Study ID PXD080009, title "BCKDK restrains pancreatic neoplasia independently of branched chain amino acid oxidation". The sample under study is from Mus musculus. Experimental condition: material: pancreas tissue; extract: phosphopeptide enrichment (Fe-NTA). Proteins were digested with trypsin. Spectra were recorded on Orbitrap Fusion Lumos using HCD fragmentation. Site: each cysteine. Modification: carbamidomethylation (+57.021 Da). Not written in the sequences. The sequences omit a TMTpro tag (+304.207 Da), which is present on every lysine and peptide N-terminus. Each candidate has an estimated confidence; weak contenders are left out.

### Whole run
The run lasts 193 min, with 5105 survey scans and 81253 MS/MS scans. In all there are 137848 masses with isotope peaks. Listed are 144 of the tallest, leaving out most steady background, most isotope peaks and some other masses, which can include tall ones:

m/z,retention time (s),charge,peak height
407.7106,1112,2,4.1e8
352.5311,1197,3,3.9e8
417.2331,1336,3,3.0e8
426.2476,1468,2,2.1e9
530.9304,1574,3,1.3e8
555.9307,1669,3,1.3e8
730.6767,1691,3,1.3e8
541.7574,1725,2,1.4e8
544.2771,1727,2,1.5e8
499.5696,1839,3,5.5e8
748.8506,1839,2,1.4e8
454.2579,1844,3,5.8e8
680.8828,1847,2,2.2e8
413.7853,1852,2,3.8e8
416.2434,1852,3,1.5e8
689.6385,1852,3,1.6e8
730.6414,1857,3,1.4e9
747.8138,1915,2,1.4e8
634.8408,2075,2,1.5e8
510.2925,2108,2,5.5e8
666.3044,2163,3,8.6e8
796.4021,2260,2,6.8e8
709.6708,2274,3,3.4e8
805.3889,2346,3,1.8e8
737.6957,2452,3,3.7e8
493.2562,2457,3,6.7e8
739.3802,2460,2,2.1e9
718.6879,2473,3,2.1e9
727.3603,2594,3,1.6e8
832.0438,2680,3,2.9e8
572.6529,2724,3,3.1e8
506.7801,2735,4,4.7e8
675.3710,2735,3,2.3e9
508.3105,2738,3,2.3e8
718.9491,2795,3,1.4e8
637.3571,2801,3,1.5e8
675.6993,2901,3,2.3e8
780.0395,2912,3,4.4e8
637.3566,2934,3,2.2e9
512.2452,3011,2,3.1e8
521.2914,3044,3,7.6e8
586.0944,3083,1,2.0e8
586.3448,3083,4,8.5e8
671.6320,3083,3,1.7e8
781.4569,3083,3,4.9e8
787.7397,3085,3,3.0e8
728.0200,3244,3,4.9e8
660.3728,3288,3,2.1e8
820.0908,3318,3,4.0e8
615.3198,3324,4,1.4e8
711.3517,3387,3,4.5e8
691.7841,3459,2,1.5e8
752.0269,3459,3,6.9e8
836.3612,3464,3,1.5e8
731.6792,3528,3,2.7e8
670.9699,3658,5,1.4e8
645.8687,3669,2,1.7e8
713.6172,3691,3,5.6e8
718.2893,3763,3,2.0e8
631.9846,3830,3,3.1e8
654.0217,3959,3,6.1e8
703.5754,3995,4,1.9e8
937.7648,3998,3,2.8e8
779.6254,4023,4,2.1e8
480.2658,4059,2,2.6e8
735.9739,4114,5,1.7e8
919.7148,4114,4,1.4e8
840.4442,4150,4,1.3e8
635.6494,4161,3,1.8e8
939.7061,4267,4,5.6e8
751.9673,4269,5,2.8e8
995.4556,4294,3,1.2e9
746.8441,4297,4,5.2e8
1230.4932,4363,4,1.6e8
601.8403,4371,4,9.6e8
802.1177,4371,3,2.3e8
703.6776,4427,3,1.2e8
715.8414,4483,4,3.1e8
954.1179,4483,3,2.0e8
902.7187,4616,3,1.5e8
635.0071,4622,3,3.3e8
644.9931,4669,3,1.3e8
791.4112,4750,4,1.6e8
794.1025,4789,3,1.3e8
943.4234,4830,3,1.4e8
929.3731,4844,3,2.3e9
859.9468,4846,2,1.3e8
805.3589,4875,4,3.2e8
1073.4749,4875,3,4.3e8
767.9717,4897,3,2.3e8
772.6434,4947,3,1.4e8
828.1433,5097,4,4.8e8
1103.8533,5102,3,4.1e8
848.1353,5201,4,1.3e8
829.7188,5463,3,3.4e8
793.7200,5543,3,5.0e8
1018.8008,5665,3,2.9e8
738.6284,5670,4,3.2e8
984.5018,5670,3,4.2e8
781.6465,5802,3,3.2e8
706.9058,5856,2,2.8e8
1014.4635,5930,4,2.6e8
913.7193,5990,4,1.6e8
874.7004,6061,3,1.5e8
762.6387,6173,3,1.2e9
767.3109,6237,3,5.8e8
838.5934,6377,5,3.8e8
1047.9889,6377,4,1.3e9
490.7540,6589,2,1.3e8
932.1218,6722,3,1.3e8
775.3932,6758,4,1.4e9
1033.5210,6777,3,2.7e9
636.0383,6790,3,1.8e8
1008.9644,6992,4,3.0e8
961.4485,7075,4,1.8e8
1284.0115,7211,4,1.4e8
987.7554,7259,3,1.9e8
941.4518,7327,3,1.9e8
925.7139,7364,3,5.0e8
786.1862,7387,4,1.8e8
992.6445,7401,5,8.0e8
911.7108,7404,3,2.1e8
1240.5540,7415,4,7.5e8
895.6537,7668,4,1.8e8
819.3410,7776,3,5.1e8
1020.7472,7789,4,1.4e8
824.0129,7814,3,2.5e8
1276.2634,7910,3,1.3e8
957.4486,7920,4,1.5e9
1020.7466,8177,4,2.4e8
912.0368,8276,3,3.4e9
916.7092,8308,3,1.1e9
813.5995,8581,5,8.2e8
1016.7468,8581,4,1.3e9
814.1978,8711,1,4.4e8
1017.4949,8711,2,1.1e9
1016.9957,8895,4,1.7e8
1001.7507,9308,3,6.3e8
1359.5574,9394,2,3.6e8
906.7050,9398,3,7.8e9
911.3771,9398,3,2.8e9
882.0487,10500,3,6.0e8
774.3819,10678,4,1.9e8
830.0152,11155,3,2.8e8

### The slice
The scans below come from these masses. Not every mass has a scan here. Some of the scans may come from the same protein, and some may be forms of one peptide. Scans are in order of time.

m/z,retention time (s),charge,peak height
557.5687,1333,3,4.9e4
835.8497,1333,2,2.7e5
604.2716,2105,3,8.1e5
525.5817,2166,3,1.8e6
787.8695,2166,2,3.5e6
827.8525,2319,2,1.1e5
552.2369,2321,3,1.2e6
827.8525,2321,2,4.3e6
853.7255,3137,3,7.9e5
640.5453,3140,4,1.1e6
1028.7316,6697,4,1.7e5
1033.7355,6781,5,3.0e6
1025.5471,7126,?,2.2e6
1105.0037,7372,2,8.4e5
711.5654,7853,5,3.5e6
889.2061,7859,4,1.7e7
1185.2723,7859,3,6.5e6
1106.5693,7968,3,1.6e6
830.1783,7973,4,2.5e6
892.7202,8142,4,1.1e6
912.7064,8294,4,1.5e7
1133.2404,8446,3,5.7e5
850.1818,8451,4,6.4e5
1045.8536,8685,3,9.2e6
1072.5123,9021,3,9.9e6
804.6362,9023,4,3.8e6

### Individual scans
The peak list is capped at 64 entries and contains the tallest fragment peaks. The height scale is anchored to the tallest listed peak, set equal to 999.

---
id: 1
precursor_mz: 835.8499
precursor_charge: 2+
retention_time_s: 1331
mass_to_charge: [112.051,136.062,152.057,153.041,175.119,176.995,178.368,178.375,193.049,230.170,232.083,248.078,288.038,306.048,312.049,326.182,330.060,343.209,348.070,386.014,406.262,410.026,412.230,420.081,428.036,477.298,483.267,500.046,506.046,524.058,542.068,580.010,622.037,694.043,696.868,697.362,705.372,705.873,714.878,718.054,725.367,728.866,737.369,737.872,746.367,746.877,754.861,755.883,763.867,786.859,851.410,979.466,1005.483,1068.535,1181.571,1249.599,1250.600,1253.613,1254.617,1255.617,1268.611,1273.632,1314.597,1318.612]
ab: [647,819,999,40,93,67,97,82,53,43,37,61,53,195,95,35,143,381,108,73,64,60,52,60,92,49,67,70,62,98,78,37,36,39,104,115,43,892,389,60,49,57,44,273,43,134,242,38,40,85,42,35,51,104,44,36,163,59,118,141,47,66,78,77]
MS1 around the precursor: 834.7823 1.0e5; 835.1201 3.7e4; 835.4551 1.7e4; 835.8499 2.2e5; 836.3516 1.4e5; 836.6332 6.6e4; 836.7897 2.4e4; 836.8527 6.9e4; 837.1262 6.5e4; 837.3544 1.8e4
Hits:
1) TAM[Oxidation]GS[Phospho]NQAS[Phospho]PAR (90%)
Source protein: Protein Niban 1 (Niban1, Q3UW53)
Ion assignments:
175.12  y1
343.21  y3
406.26  b1
477.30  b2
326.18  y3-17
412.23  y4-98
483.27  y5-98
725.37  y7-98
786.86  p-98^2+

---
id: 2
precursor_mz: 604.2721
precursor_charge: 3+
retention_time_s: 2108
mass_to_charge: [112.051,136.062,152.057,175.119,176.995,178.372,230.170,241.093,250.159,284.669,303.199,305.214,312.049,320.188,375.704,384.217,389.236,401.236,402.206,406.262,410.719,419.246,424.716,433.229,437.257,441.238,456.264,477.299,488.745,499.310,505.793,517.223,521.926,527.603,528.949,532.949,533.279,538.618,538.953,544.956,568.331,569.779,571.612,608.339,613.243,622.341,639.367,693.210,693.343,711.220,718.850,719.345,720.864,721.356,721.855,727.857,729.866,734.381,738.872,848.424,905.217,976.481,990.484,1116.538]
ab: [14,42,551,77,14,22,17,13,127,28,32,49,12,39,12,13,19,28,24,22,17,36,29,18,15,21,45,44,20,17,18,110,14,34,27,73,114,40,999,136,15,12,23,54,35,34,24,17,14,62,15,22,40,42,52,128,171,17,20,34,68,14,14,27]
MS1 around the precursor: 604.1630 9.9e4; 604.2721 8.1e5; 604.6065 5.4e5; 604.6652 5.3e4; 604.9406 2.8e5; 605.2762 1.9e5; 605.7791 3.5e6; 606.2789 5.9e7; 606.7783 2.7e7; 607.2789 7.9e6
Compared with scan 1, this peptide measures about 140.11 Da heavier. Recurring here: that scan's b1, b2 and y1.
Hits:
1) TAMGS[Phospho]NQAS[Phospho]PARR (99%)
Source protein: Protein Niban 1 (Niban1, Q3UW53)
Ion assignments:
175.12  y1
499.31  y4
250.16  y4^2+
406.26  b1
477.30  b2
608.34  b3
568.33  y5-98
284.67  y5-98^2+
639.37  y6-98
320.19  y6-98^2+
384.22  y7-98^2+
441.24  y8-98^2+
734.38  b5-98
848.42  b6-98
976.48  b7-98
571.61  p-98^3+
305.21  cleaved tag

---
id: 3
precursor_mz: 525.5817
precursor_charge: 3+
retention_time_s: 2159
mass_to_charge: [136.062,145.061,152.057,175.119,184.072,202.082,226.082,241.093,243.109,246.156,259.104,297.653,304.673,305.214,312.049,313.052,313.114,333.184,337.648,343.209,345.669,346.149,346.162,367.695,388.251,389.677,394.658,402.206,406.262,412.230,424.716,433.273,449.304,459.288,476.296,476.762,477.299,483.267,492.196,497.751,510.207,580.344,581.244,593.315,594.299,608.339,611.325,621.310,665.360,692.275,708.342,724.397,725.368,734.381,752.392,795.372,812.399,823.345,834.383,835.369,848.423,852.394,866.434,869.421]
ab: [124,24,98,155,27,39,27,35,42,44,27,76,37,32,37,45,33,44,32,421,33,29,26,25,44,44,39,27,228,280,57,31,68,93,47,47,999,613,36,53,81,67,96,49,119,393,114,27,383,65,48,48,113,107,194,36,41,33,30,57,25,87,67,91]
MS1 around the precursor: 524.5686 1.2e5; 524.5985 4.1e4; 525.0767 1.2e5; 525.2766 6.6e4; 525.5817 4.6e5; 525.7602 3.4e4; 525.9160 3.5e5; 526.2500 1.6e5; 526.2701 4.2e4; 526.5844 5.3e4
Relative to scan 1, the neutral mass is about 95.96 Da lighter. The peaks in common include scan 1's b1, b2, y1 and y3.
Hits:
1) TAMGSNQAS[Phospho]PAR (99%)
Source protein: Protein Niban 1 (Niban1, Q3UW53)
Ion assignments:
175.12  y1
246.16  y2
343.21  y3
510.21  y4
581.24  y5
823.35  y7
406.26  b1
477.30  b2
608.34  b3
665.36  b4
752.39  b5
866.43  b6
412.23  y4-98
492.20  y4-18
483.27  y5-98
611.33  y6-98
692.28  y6-17
346.15  y6-18^2+
725.37  y7-98
812.40  y8-98
869.42  y9-98
459.29  b2-18
734.38  b5-18
848.42  b6-18
449.30  a2
580.34  a3
724.40  a5
145.06  int(GS)
184.07  int(SN-18)
202.08  int(SN)
241.09  int(GSN-18)
243.11  int(NQ)
259.10  int(GSN)
305.21  cleaved tag

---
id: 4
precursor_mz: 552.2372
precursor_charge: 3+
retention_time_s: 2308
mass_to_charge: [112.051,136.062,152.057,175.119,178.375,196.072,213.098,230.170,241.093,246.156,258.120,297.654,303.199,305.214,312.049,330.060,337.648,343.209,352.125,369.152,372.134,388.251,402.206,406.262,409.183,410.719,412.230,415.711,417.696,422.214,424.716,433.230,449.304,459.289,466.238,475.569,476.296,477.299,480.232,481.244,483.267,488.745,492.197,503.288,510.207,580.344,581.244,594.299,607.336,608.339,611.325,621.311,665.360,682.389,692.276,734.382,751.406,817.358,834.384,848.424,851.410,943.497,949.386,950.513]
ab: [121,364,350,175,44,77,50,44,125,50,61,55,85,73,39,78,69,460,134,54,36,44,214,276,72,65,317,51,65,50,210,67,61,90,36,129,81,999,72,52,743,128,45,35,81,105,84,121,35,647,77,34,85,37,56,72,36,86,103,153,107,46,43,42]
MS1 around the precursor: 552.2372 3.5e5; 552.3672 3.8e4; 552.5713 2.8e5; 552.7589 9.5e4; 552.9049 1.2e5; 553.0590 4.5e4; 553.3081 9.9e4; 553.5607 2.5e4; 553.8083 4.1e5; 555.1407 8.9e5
Relative to scan 3, this peptide measures about 79.97 Da heavier. Shared peaks include scan 3's b2, b3, b4, y1, y2, y3, y4 and y5.
Hits:
1) TAMGS[Phospho]NQAS[Phospho]PAR (99%)
Source protein: Protein Niban 1 (Niban1, Q3UW53)
Ion assignments:
175.12  y1
246.16  y2
343.21  y3
510.21  y4
581.24  y5
406.26  b1
477.30  b2
608.34  b3
665.36  b4
412.23  y4-98
492.20  y4-18
483.27  y5-98
611.33  y6-98
692.28  y6-17
949.39  y9-98
459.29  b2-18
734.38  b5-98
848.42  b6-98
449.30  a2
580.34  a3
305.21  cleaved tag

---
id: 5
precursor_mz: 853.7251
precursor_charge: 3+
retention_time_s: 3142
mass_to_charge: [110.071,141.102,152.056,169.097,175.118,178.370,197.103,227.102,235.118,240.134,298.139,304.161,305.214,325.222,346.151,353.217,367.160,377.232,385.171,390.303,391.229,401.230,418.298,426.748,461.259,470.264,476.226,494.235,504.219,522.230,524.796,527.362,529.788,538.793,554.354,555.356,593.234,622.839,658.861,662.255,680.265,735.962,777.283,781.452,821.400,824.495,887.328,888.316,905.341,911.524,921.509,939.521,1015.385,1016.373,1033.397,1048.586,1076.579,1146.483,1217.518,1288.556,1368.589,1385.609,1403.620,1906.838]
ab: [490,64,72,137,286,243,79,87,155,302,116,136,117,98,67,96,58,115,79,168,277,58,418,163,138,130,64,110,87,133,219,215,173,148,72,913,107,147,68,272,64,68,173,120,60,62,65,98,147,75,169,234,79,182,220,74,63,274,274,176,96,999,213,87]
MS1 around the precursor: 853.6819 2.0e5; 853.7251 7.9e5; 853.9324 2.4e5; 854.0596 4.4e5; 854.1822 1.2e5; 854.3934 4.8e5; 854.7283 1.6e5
Hits:
1) IHPEASHPAAIQQDS[Phospho]CEER (99%)
Source protein: Protein Niban 1 (Niban1, Q3UW53)
Ion assignments:
175.12  y1
304.16  y2
593.23  y4
418.30  b1
555.36  b2
781.45  b4
391.23  b4^2+
426.75  b5^2+
939.52  b6
470.26  b6^2+
1076.58  b7
538.79  b7^2+
622.84  b9^2+
662.26  y5-98
777.28  y6-98
905.34  y7-98
1033.40  y8-98
1146.48  y9-98
1217.52  y10-98
1288.56  y11-98
1385.61  y12-98
1906.84  y17-98
921.51  b6-18
461.26  b6-18^2+
529.79  b7-18^2+
390.30  a1
527.36  a2
911.52  a6
1048.59  a7
141.10  int(PA-28)
169.10  int(PA)
227.10  int(PE)
235.12  int(HP)
240.13  int(PAA)
298.14  int(PEA)
353.22  int(PAAI)
385.17  int(PEAS)
522.23  int(PEASH)
110.07  immonium H
305.21  cleaved tag

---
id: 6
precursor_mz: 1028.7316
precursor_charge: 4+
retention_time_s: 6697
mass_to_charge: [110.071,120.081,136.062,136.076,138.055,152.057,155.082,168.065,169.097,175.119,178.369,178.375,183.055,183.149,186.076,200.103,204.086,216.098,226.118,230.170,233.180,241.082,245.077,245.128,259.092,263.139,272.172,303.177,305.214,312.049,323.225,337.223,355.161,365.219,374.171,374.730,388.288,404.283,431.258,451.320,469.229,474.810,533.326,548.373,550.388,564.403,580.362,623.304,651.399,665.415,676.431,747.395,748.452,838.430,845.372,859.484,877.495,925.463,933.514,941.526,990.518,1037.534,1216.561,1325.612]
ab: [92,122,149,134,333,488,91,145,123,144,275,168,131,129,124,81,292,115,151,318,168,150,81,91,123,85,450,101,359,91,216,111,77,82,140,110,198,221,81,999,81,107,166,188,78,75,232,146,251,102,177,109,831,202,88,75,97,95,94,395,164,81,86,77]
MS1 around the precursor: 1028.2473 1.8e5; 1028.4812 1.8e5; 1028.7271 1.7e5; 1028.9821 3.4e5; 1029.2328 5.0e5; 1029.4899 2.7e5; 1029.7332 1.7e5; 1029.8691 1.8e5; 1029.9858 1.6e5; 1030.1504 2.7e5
Hits:
1) GS[Phospho]TSQSTSGGLTENTSCPGPIEEPFEAQEPAEK via the M+1 peak (40%)
2) GSTS[Phospho]QSTSGGLTENTSCPGPIEEPFEAQEPAEK via the M+1 peak (10%)
3) GST[Phospho]SQSTSGGLTENTSCPGPIEEPFEAQEPAEK via the M+1 peak (5%)
Source protein: Protein Niban 1 (Niban1, Q3UW53), if the peptide is right
Ion assignments for the leading candidate:
451.32  y1
580.36  y2
651.40  y3
748.45  y4
374.73  y4^2+
877.50  y5
845.37  b5
859.48  y5-18
431.26  b2-98
747.40  b5-98
355.16  int(QEP)
365.22  int(PGPI)
374.17  int(EPF)
469.23  int(PIEE)
623.30  int(PGPIEE)
120.08  immonium F
305.21  cleaved tag

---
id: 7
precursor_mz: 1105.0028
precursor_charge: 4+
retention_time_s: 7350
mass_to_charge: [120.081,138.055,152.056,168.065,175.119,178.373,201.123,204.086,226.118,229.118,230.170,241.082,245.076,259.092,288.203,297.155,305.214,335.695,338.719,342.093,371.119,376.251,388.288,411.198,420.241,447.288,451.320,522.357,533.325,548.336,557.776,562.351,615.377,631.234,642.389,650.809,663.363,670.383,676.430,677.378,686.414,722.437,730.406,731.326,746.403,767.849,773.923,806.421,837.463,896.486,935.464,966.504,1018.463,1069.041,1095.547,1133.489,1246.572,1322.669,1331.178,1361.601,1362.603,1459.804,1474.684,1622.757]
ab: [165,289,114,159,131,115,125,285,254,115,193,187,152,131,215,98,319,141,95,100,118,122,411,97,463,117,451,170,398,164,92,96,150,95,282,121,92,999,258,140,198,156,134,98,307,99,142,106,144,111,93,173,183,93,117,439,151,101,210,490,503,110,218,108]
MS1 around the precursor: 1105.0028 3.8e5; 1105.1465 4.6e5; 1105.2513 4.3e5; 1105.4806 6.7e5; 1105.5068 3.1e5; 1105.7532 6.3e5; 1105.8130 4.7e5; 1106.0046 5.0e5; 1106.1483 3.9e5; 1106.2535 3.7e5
Hits:
1) DIHPYS[Phospho]DGECTPQANLSSGDLMSPKS[Phospho]DSELELR (85%)
Source protein: Phosphatidate phosphatase LPIN3 (Lpin3, Q99PI4)
Ion assignments:
175.12  y1
288.20  y2
746.40  y6
420.24  b1
533.33  b2
670.38  b3
335.70  b3^2+
1459.80  y10-98
730.41  y10-98^2+
773.92  y11-98^2+
1069.04  y17-98^2+
557.78  b7-98^2+
650.81  b9-98^2+
642.39  a3
297.16  int(PQA)
411.20  int(PQAN)
305.21  cleaved tag

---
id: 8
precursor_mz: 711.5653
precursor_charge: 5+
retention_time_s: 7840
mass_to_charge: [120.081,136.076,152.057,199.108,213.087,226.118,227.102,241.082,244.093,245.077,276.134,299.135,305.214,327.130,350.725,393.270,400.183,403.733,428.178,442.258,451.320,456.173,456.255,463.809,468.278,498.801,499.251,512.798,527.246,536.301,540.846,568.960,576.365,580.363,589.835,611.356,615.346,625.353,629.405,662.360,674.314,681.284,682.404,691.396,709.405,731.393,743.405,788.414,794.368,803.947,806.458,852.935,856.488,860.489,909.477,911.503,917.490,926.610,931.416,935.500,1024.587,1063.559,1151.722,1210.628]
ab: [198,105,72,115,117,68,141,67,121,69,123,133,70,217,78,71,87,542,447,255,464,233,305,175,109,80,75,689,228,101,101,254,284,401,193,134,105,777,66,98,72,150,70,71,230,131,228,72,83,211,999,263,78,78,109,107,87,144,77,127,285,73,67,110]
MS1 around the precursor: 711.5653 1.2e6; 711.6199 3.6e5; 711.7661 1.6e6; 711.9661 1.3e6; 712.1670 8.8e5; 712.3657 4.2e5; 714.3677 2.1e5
Hits:
1) RVS[Phospho]AILPGAPDNELPSNEVFQEPEEK (99%)
Source protein: Protein Niban 1 (Niban1, Q3UW53)
Ion assignments:
451.32  y1
580.36  y2
709.41  y3
806.46  y4
403.73  y4^2+
935.50  y5
1063.56  y6
1210.63  y7
911.50  b5
456.26  b5^2+
1024.59  b6
512.80  b6^2+
589.84  b8^2+
625.35  b9^2+
731.39  b11^2+
788.41  b12^2+
852.94  b13^2+
909.48  b14^2+
691.40  y3-18
917.49  y5-18
629.41  b3-98
350.73  b4-98^2+
926.61  b6-98
463.81  b6-98^2+
540.85  b8-98^2+
1151.72  b9-98
576.37  b9-98^2+
682.40  b11-98^2+
803.95  b13-98^2+
860.49  b14-98^2+
199.11  int(EP-28)
213.09  int(PD)
226.12  int(PGA)
227.10  int(EP)
244.09  int(NE)
276.13  int(FQ)
299.14  int(PSN)
327.13  int(PDN)
428.18  int(PSNE)
456.17  int(PDNE)
527.25  int(PSNEV)
674.31  int(PSNEVF)
120.08  immonium F
305.21  cleaved tag

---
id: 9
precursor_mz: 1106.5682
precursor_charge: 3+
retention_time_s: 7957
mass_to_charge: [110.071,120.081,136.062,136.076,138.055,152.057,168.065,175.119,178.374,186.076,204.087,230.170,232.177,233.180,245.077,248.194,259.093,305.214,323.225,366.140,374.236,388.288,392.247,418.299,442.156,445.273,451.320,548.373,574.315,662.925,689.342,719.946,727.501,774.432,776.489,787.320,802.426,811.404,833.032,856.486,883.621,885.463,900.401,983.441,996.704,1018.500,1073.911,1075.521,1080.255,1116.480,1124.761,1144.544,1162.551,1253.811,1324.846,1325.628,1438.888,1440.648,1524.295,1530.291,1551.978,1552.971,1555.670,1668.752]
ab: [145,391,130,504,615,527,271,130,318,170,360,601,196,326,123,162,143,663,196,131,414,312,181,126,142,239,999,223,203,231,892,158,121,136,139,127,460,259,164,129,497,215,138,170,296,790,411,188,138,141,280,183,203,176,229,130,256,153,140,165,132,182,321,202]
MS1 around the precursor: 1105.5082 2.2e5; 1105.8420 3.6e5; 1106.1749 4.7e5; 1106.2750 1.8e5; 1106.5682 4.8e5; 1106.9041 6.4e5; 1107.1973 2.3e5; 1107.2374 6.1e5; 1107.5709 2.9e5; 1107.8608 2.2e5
Hits:
1) S[Phospho]AEDLTDGSYDDILNAEQLKK (99%)
Source protein: Armadillo repeat-containing protein 10 (Armc10, Q9D0L7)
Ion assignments:
451.32  y1
883.62  y2
996.70  y3
1124.76  y4
1253.81  y5
1324.85  y6
662.93  y6^2+
1438.89  y7
719.95  y7^2+
1551.98  y8
776.49  y8^2+
833.03  y9^2+
787.32  b4
900.40  b5
1116.48  b7
445.27  b2-98
574.32  b3-98
689.34  b4-98
802.43  b5-98
983.44  b6-18
1018.50  b7-98
1075.52  b8-98
1162.55  b9-98
1325.63  b10-98
1440.65  b11-98
1555.67  b12-98
1668.75  b13-98
1073.91  p-98^3+
245.08  int(ED)
136.08  immonium Y
305.21  cleaved tag
1552.97  y8 iso1

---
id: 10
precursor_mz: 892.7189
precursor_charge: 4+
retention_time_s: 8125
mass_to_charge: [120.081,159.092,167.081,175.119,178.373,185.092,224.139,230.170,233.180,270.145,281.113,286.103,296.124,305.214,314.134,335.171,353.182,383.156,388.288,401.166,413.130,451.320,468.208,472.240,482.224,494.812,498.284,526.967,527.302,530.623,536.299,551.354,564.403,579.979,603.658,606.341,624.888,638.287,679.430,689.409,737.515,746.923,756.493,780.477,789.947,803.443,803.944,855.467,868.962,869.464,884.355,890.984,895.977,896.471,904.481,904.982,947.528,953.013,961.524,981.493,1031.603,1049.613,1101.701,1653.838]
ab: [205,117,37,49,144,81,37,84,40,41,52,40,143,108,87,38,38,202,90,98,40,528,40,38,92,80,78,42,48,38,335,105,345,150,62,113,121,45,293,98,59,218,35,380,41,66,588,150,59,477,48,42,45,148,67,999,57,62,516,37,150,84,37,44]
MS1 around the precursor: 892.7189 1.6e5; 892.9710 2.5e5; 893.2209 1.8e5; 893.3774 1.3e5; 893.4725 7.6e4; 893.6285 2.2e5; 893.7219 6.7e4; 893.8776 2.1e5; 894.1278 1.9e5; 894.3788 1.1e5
Hits:
1) KHNLFEDNMALPSESVS[Phospho]SLTDLK (50%)
2) KHNLFEDNMALPSESVSS[Phospho]LTDLK (35%)
3) KHNLFEDNMALPSES[Phospho]VSSLTDLK (10%)
4) KHNLFEDNMALPS[Phospho]ESVSSLTDLK (5%)
Source protein: Protein Niban 1 (Niban1, Q3UW53)
Ion assignments for the leading candidate:
451.32  y1
564.40  y2
679.43  y3
780.48  y4
981.49  y15^2+
737.52  b1
494.81  b3^2+
1101.70  b4
551.35  b4^2+
624.89  b5^2+
689.41  b6^2+
746.92  b7^2+
498.28  b7^3+
803.94  b8^2+
536.30  b8^3+
869.46  b9^2+
579.98  b9^3+
904.98  b10^2+
603.66  b10^3+
961.52  b11^2+
1049.61  y7-98
895.98  b10-18^2+
896.47  b10-17^2+
953.01  b11-17^2+
167.08  int(PS-18)
185.09  int(PS)
296.12  int(PSE-18)
314.13  int(PSE)
401.17  int(PSES)
120.08  immonium F
305.21  cleaved tag

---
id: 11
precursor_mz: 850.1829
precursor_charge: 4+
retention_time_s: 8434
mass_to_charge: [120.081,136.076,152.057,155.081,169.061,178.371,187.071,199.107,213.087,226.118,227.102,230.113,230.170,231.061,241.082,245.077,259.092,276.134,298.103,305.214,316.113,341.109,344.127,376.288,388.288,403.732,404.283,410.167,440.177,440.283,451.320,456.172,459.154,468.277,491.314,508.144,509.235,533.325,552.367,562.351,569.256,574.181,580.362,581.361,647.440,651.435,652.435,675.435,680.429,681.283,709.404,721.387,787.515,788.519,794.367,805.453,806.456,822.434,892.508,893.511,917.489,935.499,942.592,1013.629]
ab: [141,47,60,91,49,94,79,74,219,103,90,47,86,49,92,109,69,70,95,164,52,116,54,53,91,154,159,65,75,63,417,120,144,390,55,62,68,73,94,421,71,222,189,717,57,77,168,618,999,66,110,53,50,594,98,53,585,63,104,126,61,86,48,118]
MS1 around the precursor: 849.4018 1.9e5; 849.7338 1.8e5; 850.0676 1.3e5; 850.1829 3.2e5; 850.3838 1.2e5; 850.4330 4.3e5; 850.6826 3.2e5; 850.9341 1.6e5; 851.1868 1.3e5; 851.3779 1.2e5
Relative to scan 8, this peptide measures about 156.09 Da lighter. Shared peaks include that scan's y1, y2, y3, y4, y4^2+ and y5.
Hits:
1) VSAILPGAPDNELPS[Phospho]NEVFQEPEEK (99%)
Source protein: Protein Niban 1 (Niban1, Q3UW53)
Ion assignments:
451.32  y1
580.36  y2
709.40  y3
806.46  y4
403.73  y4^2+
935.50  y5
404.28  b1
491.31  b2
562.35  b3
675.44  b4
788.52  b5
942.59  b7
1013.63  b8
917.49  y5-18
376.29  a1
647.44  a4
226.12  int(PGA)
456.17  int(PDNE)
508.14  int(PS[Phospho]NE)
569.26  int(PDNEL)
120.08  immonium F
305.21  cleaved tag

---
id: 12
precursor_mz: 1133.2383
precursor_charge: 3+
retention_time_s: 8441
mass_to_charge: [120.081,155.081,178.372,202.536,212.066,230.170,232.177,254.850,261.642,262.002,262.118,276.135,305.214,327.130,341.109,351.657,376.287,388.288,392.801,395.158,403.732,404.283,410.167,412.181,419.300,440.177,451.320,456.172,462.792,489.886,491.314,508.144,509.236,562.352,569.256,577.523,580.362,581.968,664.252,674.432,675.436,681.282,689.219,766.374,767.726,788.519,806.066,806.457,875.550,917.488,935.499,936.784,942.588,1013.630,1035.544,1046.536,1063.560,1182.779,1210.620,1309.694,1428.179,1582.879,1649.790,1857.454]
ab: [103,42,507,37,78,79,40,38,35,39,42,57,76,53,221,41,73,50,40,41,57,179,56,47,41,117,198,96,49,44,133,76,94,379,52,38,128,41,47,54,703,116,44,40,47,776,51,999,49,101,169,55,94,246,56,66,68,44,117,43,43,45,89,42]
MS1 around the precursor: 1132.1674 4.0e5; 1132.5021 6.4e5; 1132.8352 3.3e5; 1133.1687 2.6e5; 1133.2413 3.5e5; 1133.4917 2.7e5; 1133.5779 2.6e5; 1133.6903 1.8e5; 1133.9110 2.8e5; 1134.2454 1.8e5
Same neutral mass as scan 11, in a different charge state and at about the same time. Recurring here: scan 11's b5, b7, b8, y1, y2, y4, y4^2+ and y5.
Hits:
1) VSAILPGAPDNELPS[Phospho]NEVFQEPEEK (99%)
Source protein: Protein Niban 1 (Niban1, Q3UW53)
Ion assignments:
451.32  y1
580.36  y2
806.46  y4
403.73  y4^2+
935.50  y5
1063.56  y6
1210.62  y7
1309.69  y8
404.28  b1
491.31  b2
562.35  b3
675.44  b4
788.52  b5
942.59  b7
1013.63  b8
917.49  y5-18
1046.54  y6-17
376.29  a1
155.08  int(PG)
276.14  int(FQ)
327.13  int(PDN)
456.17  int(PDNE)
508.14  int(PS[Phospho]NE)
569.26  int(PDNEL)
120.08  immonium F
305.21  cleaved tag

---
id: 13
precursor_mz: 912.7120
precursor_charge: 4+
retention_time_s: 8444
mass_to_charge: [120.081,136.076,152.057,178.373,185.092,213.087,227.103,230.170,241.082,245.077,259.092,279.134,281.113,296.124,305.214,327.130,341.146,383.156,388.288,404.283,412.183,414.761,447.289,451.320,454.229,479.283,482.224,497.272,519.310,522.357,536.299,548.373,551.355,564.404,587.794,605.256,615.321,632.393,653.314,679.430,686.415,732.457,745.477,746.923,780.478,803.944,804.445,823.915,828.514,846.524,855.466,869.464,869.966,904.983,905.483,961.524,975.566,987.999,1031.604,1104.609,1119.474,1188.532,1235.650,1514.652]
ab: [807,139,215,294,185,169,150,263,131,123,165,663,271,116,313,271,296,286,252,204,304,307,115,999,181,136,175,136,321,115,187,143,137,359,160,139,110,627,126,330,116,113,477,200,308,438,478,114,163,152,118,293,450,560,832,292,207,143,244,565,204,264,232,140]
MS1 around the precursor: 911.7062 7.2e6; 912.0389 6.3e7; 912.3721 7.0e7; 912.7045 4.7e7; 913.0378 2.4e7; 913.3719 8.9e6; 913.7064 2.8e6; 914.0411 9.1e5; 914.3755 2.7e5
Hits:
1) KHNLFEDNMALPSESVS[Phospho]S[Phospho]LTDLK (25%)
2) KHNLFEDNMALPSES[Phospho]VS[Phospho]SLTDLK (20%)
3) KHNLFEDNMALPSES[Phospho]VSS[Phospho]LTDLK (20%)
4) KHNLFEDNMALPS[Phospho]ESVS[Phospho]SLTDLK (15%)
Source protein: Protein Niban 1 (Niban1, Q3UW53), if the peptide is right
Ion assignments for the leading candidate:
451.32  y1
564.40  y2
679.43  y3
780.48  y4
447.29  y5^2+
551.36  b4^2+
746.92  b7^2+
803.94  b8^2+
536.30  b8^3+
869.46  b9^2+
904.98  b10^2+
961.52  b11^2+
120.08  immonium F
305.21  cleaved tag
804.45  b8^2+ iso1
869.97  b9^2+ iso1
905.48  b10^2+ iso1

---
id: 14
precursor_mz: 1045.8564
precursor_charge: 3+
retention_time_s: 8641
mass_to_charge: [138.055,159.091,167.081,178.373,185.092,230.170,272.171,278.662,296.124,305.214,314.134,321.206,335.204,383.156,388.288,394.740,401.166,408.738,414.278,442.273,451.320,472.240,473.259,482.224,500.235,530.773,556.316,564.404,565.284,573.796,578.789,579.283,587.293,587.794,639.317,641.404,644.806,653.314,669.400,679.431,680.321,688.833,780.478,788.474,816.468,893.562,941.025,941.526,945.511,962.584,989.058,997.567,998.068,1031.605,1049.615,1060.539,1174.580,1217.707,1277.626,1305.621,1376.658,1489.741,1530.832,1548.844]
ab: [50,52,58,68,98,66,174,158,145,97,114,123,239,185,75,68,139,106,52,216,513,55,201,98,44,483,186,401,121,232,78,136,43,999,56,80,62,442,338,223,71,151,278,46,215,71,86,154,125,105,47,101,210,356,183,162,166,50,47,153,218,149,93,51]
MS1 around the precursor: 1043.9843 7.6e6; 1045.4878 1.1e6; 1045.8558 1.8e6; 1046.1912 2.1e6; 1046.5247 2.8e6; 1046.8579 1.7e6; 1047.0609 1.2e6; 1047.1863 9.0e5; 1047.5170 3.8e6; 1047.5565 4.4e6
Hits:
1) HNLFEDNMALPSESVSS[Phospho]LTDLK (85%)
2) HNLFEDNMALPSESVS[Phospho]SLTDLK (15%)
Source protein: Protein Niban 1 (Niban1, Q3UW53)
Ion assignments for the leading candidate:
451.32  y1
564.40  y2
679.43  y3
780.48  y4
893.56  y5
442.27  b1
556.32  b2
278.66  b2^2+
669.40  b3
335.20  b3^2+
816.47  b4
408.74  b4^2+
945.51  b5
473.26  b5^2+
1060.54  b6
530.77  b6^2+
1174.58  b7
587.79  b7^2+
1305.62  b8
653.31  b8^2+
1376.66  b9
688.83  b9^2+
1489.74  b10
962.58  y6-98
1049.62  y7-98
1548.84  y12-98
578.79  b7-18^2+
579.28  b7-17^2+
644.81  b8-17^2+
680.32  b9-17^2+
414.28  a1
641.40  a3
788.47  a4
1277.63  a8
167.08  int(PS-18)
185.09  int(PS)
296.12  int(PSE-18)
314.13  int(PSE)
401.17  int(PSES)
500.24  int(PSESV)
305.21  cleaved tag

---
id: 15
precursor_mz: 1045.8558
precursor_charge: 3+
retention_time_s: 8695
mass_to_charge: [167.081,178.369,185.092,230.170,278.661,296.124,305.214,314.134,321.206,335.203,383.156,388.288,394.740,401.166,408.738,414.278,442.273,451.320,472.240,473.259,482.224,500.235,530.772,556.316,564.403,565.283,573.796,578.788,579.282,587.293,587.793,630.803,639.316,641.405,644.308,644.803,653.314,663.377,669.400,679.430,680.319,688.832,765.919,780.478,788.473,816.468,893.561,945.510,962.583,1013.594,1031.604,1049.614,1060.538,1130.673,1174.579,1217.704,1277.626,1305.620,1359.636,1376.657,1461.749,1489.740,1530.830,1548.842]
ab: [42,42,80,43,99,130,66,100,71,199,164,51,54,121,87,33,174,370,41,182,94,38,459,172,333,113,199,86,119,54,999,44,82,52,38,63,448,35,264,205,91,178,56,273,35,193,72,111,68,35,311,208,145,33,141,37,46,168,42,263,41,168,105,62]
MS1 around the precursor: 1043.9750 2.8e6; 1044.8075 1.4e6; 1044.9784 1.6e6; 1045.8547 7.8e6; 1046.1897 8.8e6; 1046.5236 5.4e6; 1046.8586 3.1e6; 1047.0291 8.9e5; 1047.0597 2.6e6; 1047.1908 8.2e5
The same precursor as scan 14. The peaks in common include that scan's b9, b9^2+, b10, y1, y2, y3, y4 and y5.
Hits:
1) HNLFEDNMALPSESVSS[Phospho]LTDLK (85%)
2) HNLFEDNMALPSESVS[Phospho]SLTDLK (10%)
Source protein: Protein Niban 1 (Niban1, Q3UW53)
Ion assignments for the leading candidate:
451.32  y1
564.40  y2
679.43  y3
780.48  y4
893.56  y5
442.27  b1
556.32  b2
278.66  b2^2+
669.40  b3
335.20  b3^2+
816.47  b4
408.74  b4^2+
945.51  b5
473.26  b5^2+
1060.54  b6
530.77  b6^2+
1174.58  b7
587.79  b7^2+
1305.62  b8
653.31  b8^2+
1376.66  b9
688.83  b9^2+
1489.74  b10
962.58  y6-98
1049.61  y7-98
1548.84  y12-98
578.79  b7-18^2+
579.28  b7-17^2+
644.31  b8-18^2+
644.80  b8-17^2+
1359.64  b9-17
680.32  b9-17^2+
414.28  a1
641.41  a3
788.47  a4
1277.63  a8
1461.75  a10
167.08  int(PS-18)
185.09  int(PS)
296.12  int(PSE-18)
314.13  int(PSE)
401.17  int(PSES)
500.24  int(PSESV)
305.21  cleaved tag

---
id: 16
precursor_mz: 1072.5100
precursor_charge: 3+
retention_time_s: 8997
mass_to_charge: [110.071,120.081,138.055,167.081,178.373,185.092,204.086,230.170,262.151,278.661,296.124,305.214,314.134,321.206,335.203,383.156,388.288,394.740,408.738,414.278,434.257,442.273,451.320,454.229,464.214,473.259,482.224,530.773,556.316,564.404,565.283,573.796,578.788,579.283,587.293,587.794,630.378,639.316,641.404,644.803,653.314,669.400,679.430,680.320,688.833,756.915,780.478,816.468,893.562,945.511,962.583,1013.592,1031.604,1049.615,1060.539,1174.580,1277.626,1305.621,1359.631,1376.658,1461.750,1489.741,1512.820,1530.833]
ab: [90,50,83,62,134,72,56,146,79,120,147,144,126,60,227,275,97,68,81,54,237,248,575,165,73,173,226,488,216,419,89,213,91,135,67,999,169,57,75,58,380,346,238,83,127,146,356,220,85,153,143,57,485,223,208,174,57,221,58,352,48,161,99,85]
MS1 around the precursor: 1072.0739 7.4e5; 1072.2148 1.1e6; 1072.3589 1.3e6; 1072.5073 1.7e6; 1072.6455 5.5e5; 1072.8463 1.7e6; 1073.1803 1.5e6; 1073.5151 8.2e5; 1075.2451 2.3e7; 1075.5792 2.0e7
Hits:
1) HNLFEDNMALPSES[Phospho]VSS[Phospho]LTDLK (45%)
2) HNLFEDNMALPS[Phospho]ESVSS[Phospho]LTDLK (40%)
Source protein: Protein Niban 1 (Niban1, Q3UW53)
Ion assignments for the leading candidate:
451.32  y1
564.40  y2
679.43  y3
780.48  y4
893.56  y5
442.27  b1
556.32  b2
278.66  b2^2+
669.40  b3
335.20  b3^2+
816.47  b4
408.74  b4^2+
945.51  b5
473.26  b5^2+
1060.54  b6
530.77  b6^2+
1174.58  b7
587.79  b7^2+
1305.62  b8
653.31  b8^2+
1376.66  b9
688.83  b9^2+
1489.74  b10
962.58  y6-98
1049.62  y7-98
578.79  b7-18^2+
579.28  b7-17^2+
644.80  b8-17^2+
1359.63  b9-17
680.32  b9-17^2+
414.28  a1
641.40  a3
1277.63  a8
1461.75  a10
167.08  int(PS-18)
185.09  int(PS)
296.12  int(PSE-18)
314.13  int(PSE)
110.07  immonium H
120.08  immonium F
305.21  cleaved tag

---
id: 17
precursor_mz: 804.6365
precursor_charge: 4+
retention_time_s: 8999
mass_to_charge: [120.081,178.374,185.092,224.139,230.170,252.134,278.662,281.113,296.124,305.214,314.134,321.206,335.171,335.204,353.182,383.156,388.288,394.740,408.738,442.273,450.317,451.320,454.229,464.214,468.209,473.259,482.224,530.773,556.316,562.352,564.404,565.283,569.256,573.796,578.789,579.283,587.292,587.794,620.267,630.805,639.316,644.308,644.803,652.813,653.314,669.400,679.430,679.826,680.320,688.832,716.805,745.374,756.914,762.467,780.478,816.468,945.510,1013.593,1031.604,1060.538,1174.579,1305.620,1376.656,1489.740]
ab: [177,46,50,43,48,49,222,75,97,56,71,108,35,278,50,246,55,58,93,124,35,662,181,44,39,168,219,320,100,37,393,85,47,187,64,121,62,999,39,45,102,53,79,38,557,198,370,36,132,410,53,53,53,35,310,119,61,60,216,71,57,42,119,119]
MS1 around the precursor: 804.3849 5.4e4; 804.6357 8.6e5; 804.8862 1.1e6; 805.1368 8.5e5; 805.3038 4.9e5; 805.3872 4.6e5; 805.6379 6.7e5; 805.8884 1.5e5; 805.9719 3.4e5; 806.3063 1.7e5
Hits:
1) HNLFEDNMALPSES[Phospho]VS[Phospho]SLTDLK (20%)
2) HNLFEDNMALPSESVS[Phospho]S[Phospho]LTDLK (20%)
3) HNLFEDNMALPS[Phospho]ESVS[Phospho]SLTDLK (20%)
4) HNLFEDNMALPS[Phospho]ES[Phospho]VSSLTDLK (15%)
Source protein: Protein Niban 1 (Niban1, Q3UW53), if the peptide is right
Ion assignments for the leading candidate:
451.32  y1
564.40  y2
679.43  y3
780.48  y4
442.27  b1
556.32  b2
278.66  b2^2+
669.40  b3
335.20  b3^2+
816.47  b4
408.74  b4^2+
945.51  b5
473.26  b5^2+
1060.54  b6
530.77  b6^2+
1174.58  b7
587.79  b7^2+
1305.62  b8
653.31  b8^2+
1376.66  b9
688.83  b9^2+
1489.74  b10
745.37  b10^2+
762.47  y4-18
578.79  b7-18^2+
579.28  b7-17^2+
644.31  b8-18^2+
644.80  b8-17^2+
679.83  b9-18^2+
680.32  b9-17^2+
185.09  int(PS)
296.12  int(PSE-18)
314.13  int(PSE)
120.08  immonium F
305.21  cleaved tag

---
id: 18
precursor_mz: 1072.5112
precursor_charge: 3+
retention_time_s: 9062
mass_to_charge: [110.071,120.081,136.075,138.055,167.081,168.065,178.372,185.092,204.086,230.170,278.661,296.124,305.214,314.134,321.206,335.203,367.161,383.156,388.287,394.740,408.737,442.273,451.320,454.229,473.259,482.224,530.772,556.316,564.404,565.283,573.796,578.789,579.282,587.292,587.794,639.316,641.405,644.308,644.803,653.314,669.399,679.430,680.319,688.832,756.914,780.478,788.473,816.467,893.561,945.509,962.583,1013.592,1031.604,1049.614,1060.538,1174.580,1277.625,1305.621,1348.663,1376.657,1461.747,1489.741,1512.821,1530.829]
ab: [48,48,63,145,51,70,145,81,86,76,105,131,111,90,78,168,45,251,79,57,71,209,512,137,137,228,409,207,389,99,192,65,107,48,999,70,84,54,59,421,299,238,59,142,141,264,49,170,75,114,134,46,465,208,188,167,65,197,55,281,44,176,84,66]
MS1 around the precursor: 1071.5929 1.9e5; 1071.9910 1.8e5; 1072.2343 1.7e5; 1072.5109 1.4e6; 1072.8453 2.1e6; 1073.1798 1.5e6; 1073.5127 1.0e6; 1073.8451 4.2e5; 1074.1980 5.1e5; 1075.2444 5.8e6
Hits:
1) HNLFEDNMALPSES[Phospho]VSS[Phospho]LTDLK (50%)
2) HNLFEDNMALPS[Phospho]ESVSS[Phospho]LTDLK (40%)
Source protein: Protein Niban 1 (Niban1, Q3UW53)
Ion assignments for the leading candidate:
451.32  y1
564.40  y2
679.43  y3
780.48  y4
893.56  y5
442.27  b1
556.32  b2
278.66  b2^2+
669.40  b3
335.20  b3^2+
816.47  b4
408.74  b4^2+
945.51  b5
473.26  b5^2+
1060.54  b6
530.77  b6^2+
1174.58  b7
587.79  b7^2+
1305.62  b8
653.31  b8^2+
1376.66  b9
688.83  b9^2+
1489.74  b10
962.58  y6-98
1049.61  y7-98
578.79  b7-18^2+
579.28  b7-17^2+
644.31  b8-18^2+
644.80  b8-17^2+
680.32  b9-17^2+
641.41  a3
788.47  a4
1277.63  a8
1348.66  a9
1461.75  a10
167.08  int(PS-18)
185.09  int(PS)
296.12  int(PSE-18)
314.13  int(PSE)
110.07  immonium H
120.08  immonium F
305.21  cleaved tag

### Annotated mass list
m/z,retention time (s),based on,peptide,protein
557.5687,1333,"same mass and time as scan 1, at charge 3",TAM[Oxidation]GS[Phospho]NQAS[Phospho]PAR,Niban1
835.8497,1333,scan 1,TAM[Oxidation]GS[Phospho]NQAS[Phospho]PAR,Niban1
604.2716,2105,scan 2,TAMGS[Phospho]NQAS[Phospho]PARR,Niban1
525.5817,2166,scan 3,TAMGSNQAS[Phospho]PAR,Niban1
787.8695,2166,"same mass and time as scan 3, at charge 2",TAMGSNQAS[Phospho]PAR,Niban1
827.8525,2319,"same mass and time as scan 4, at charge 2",TAMGS[Phospho]NQAS[Phospho]PAR,Niban1
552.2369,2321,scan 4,TAMGS[Phospho]NQAS[Phospho]PAR,Niban1
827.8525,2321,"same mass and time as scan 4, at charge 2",TAMGS[Phospho]NQAS[Phospho]PAR,Niban1
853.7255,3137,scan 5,IHPEASHPAAIQQDS[Phospho]CEER,Niban1
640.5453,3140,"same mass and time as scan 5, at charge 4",IHPEASHPAAIQQDS[Phospho]CEER,Niban1
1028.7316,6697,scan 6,GS[Phospho]TSQSTSGGLTENTSCPGPIEEPFEAQEPAEK via the M+1 peak (only a guess),"Niban1, if the peptide is right"
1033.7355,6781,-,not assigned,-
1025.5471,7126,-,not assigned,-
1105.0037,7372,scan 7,DIHPYS[Phospho]DGECTPQANLSSGDLMSPKS[Phospho]DSELELR,Lpin3
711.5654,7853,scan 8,RVS[Phospho]AILPGAPDNELPSNEVFQEPEEK,Niban1
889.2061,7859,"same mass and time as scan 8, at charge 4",RVS[Phospho]AILPGAPDNELPSNEVFQEPEEK,Niban1
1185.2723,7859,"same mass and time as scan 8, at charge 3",RVS[Phospho]AILPGAPDNELPSNEVFQEPEEK,Niban1
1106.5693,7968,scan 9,S[Phospho]AEDLTDGSYDDILNAEQLKK,Armc10
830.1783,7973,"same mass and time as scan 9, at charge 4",S[Phospho]AEDLTDGSYDDILNAEQLKK,Armc10
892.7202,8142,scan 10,KHNLFEDNMALPSESVS[Phospho]SLTDLK (site uncertain),Niban1
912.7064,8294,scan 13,KHNLFEDNMALPSESVS[Phospho]S[Phospho]LTDLK (only a guess),"Niban1, if the peptide is right"
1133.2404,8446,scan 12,VSAILPGAPDNELPS[Phospho]NEVFQEPEEK,Niban1
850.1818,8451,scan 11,VSAILPGAPDNELPS[Phospho]NEVFQEPEEK,Niban1
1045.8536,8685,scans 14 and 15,HNLFEDNMALPSESVSS[Phospho]LTDLK (site uncertain),Niban1
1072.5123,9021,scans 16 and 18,HNLFEDNMALPSES[Phospho]VSS[Phospho]LTDLK (site uncertain),Niban1
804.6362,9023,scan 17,HNLFEDNMALPSES[Phospho]VS[Phospho]SLTDLK (only a guess),"Niban1, if the peptide is right"

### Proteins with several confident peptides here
- Scans 1, 2, 3, 4, 5, 8, 10, 11, 12, 14, 15, 16 and 18: 7 peptides of Protein Niban 1 (Niban1, Q3UW53). These scans cover residues 564-624 and 741-759 of its 926 residues. Scans 6, 13 and 17 may belong here too.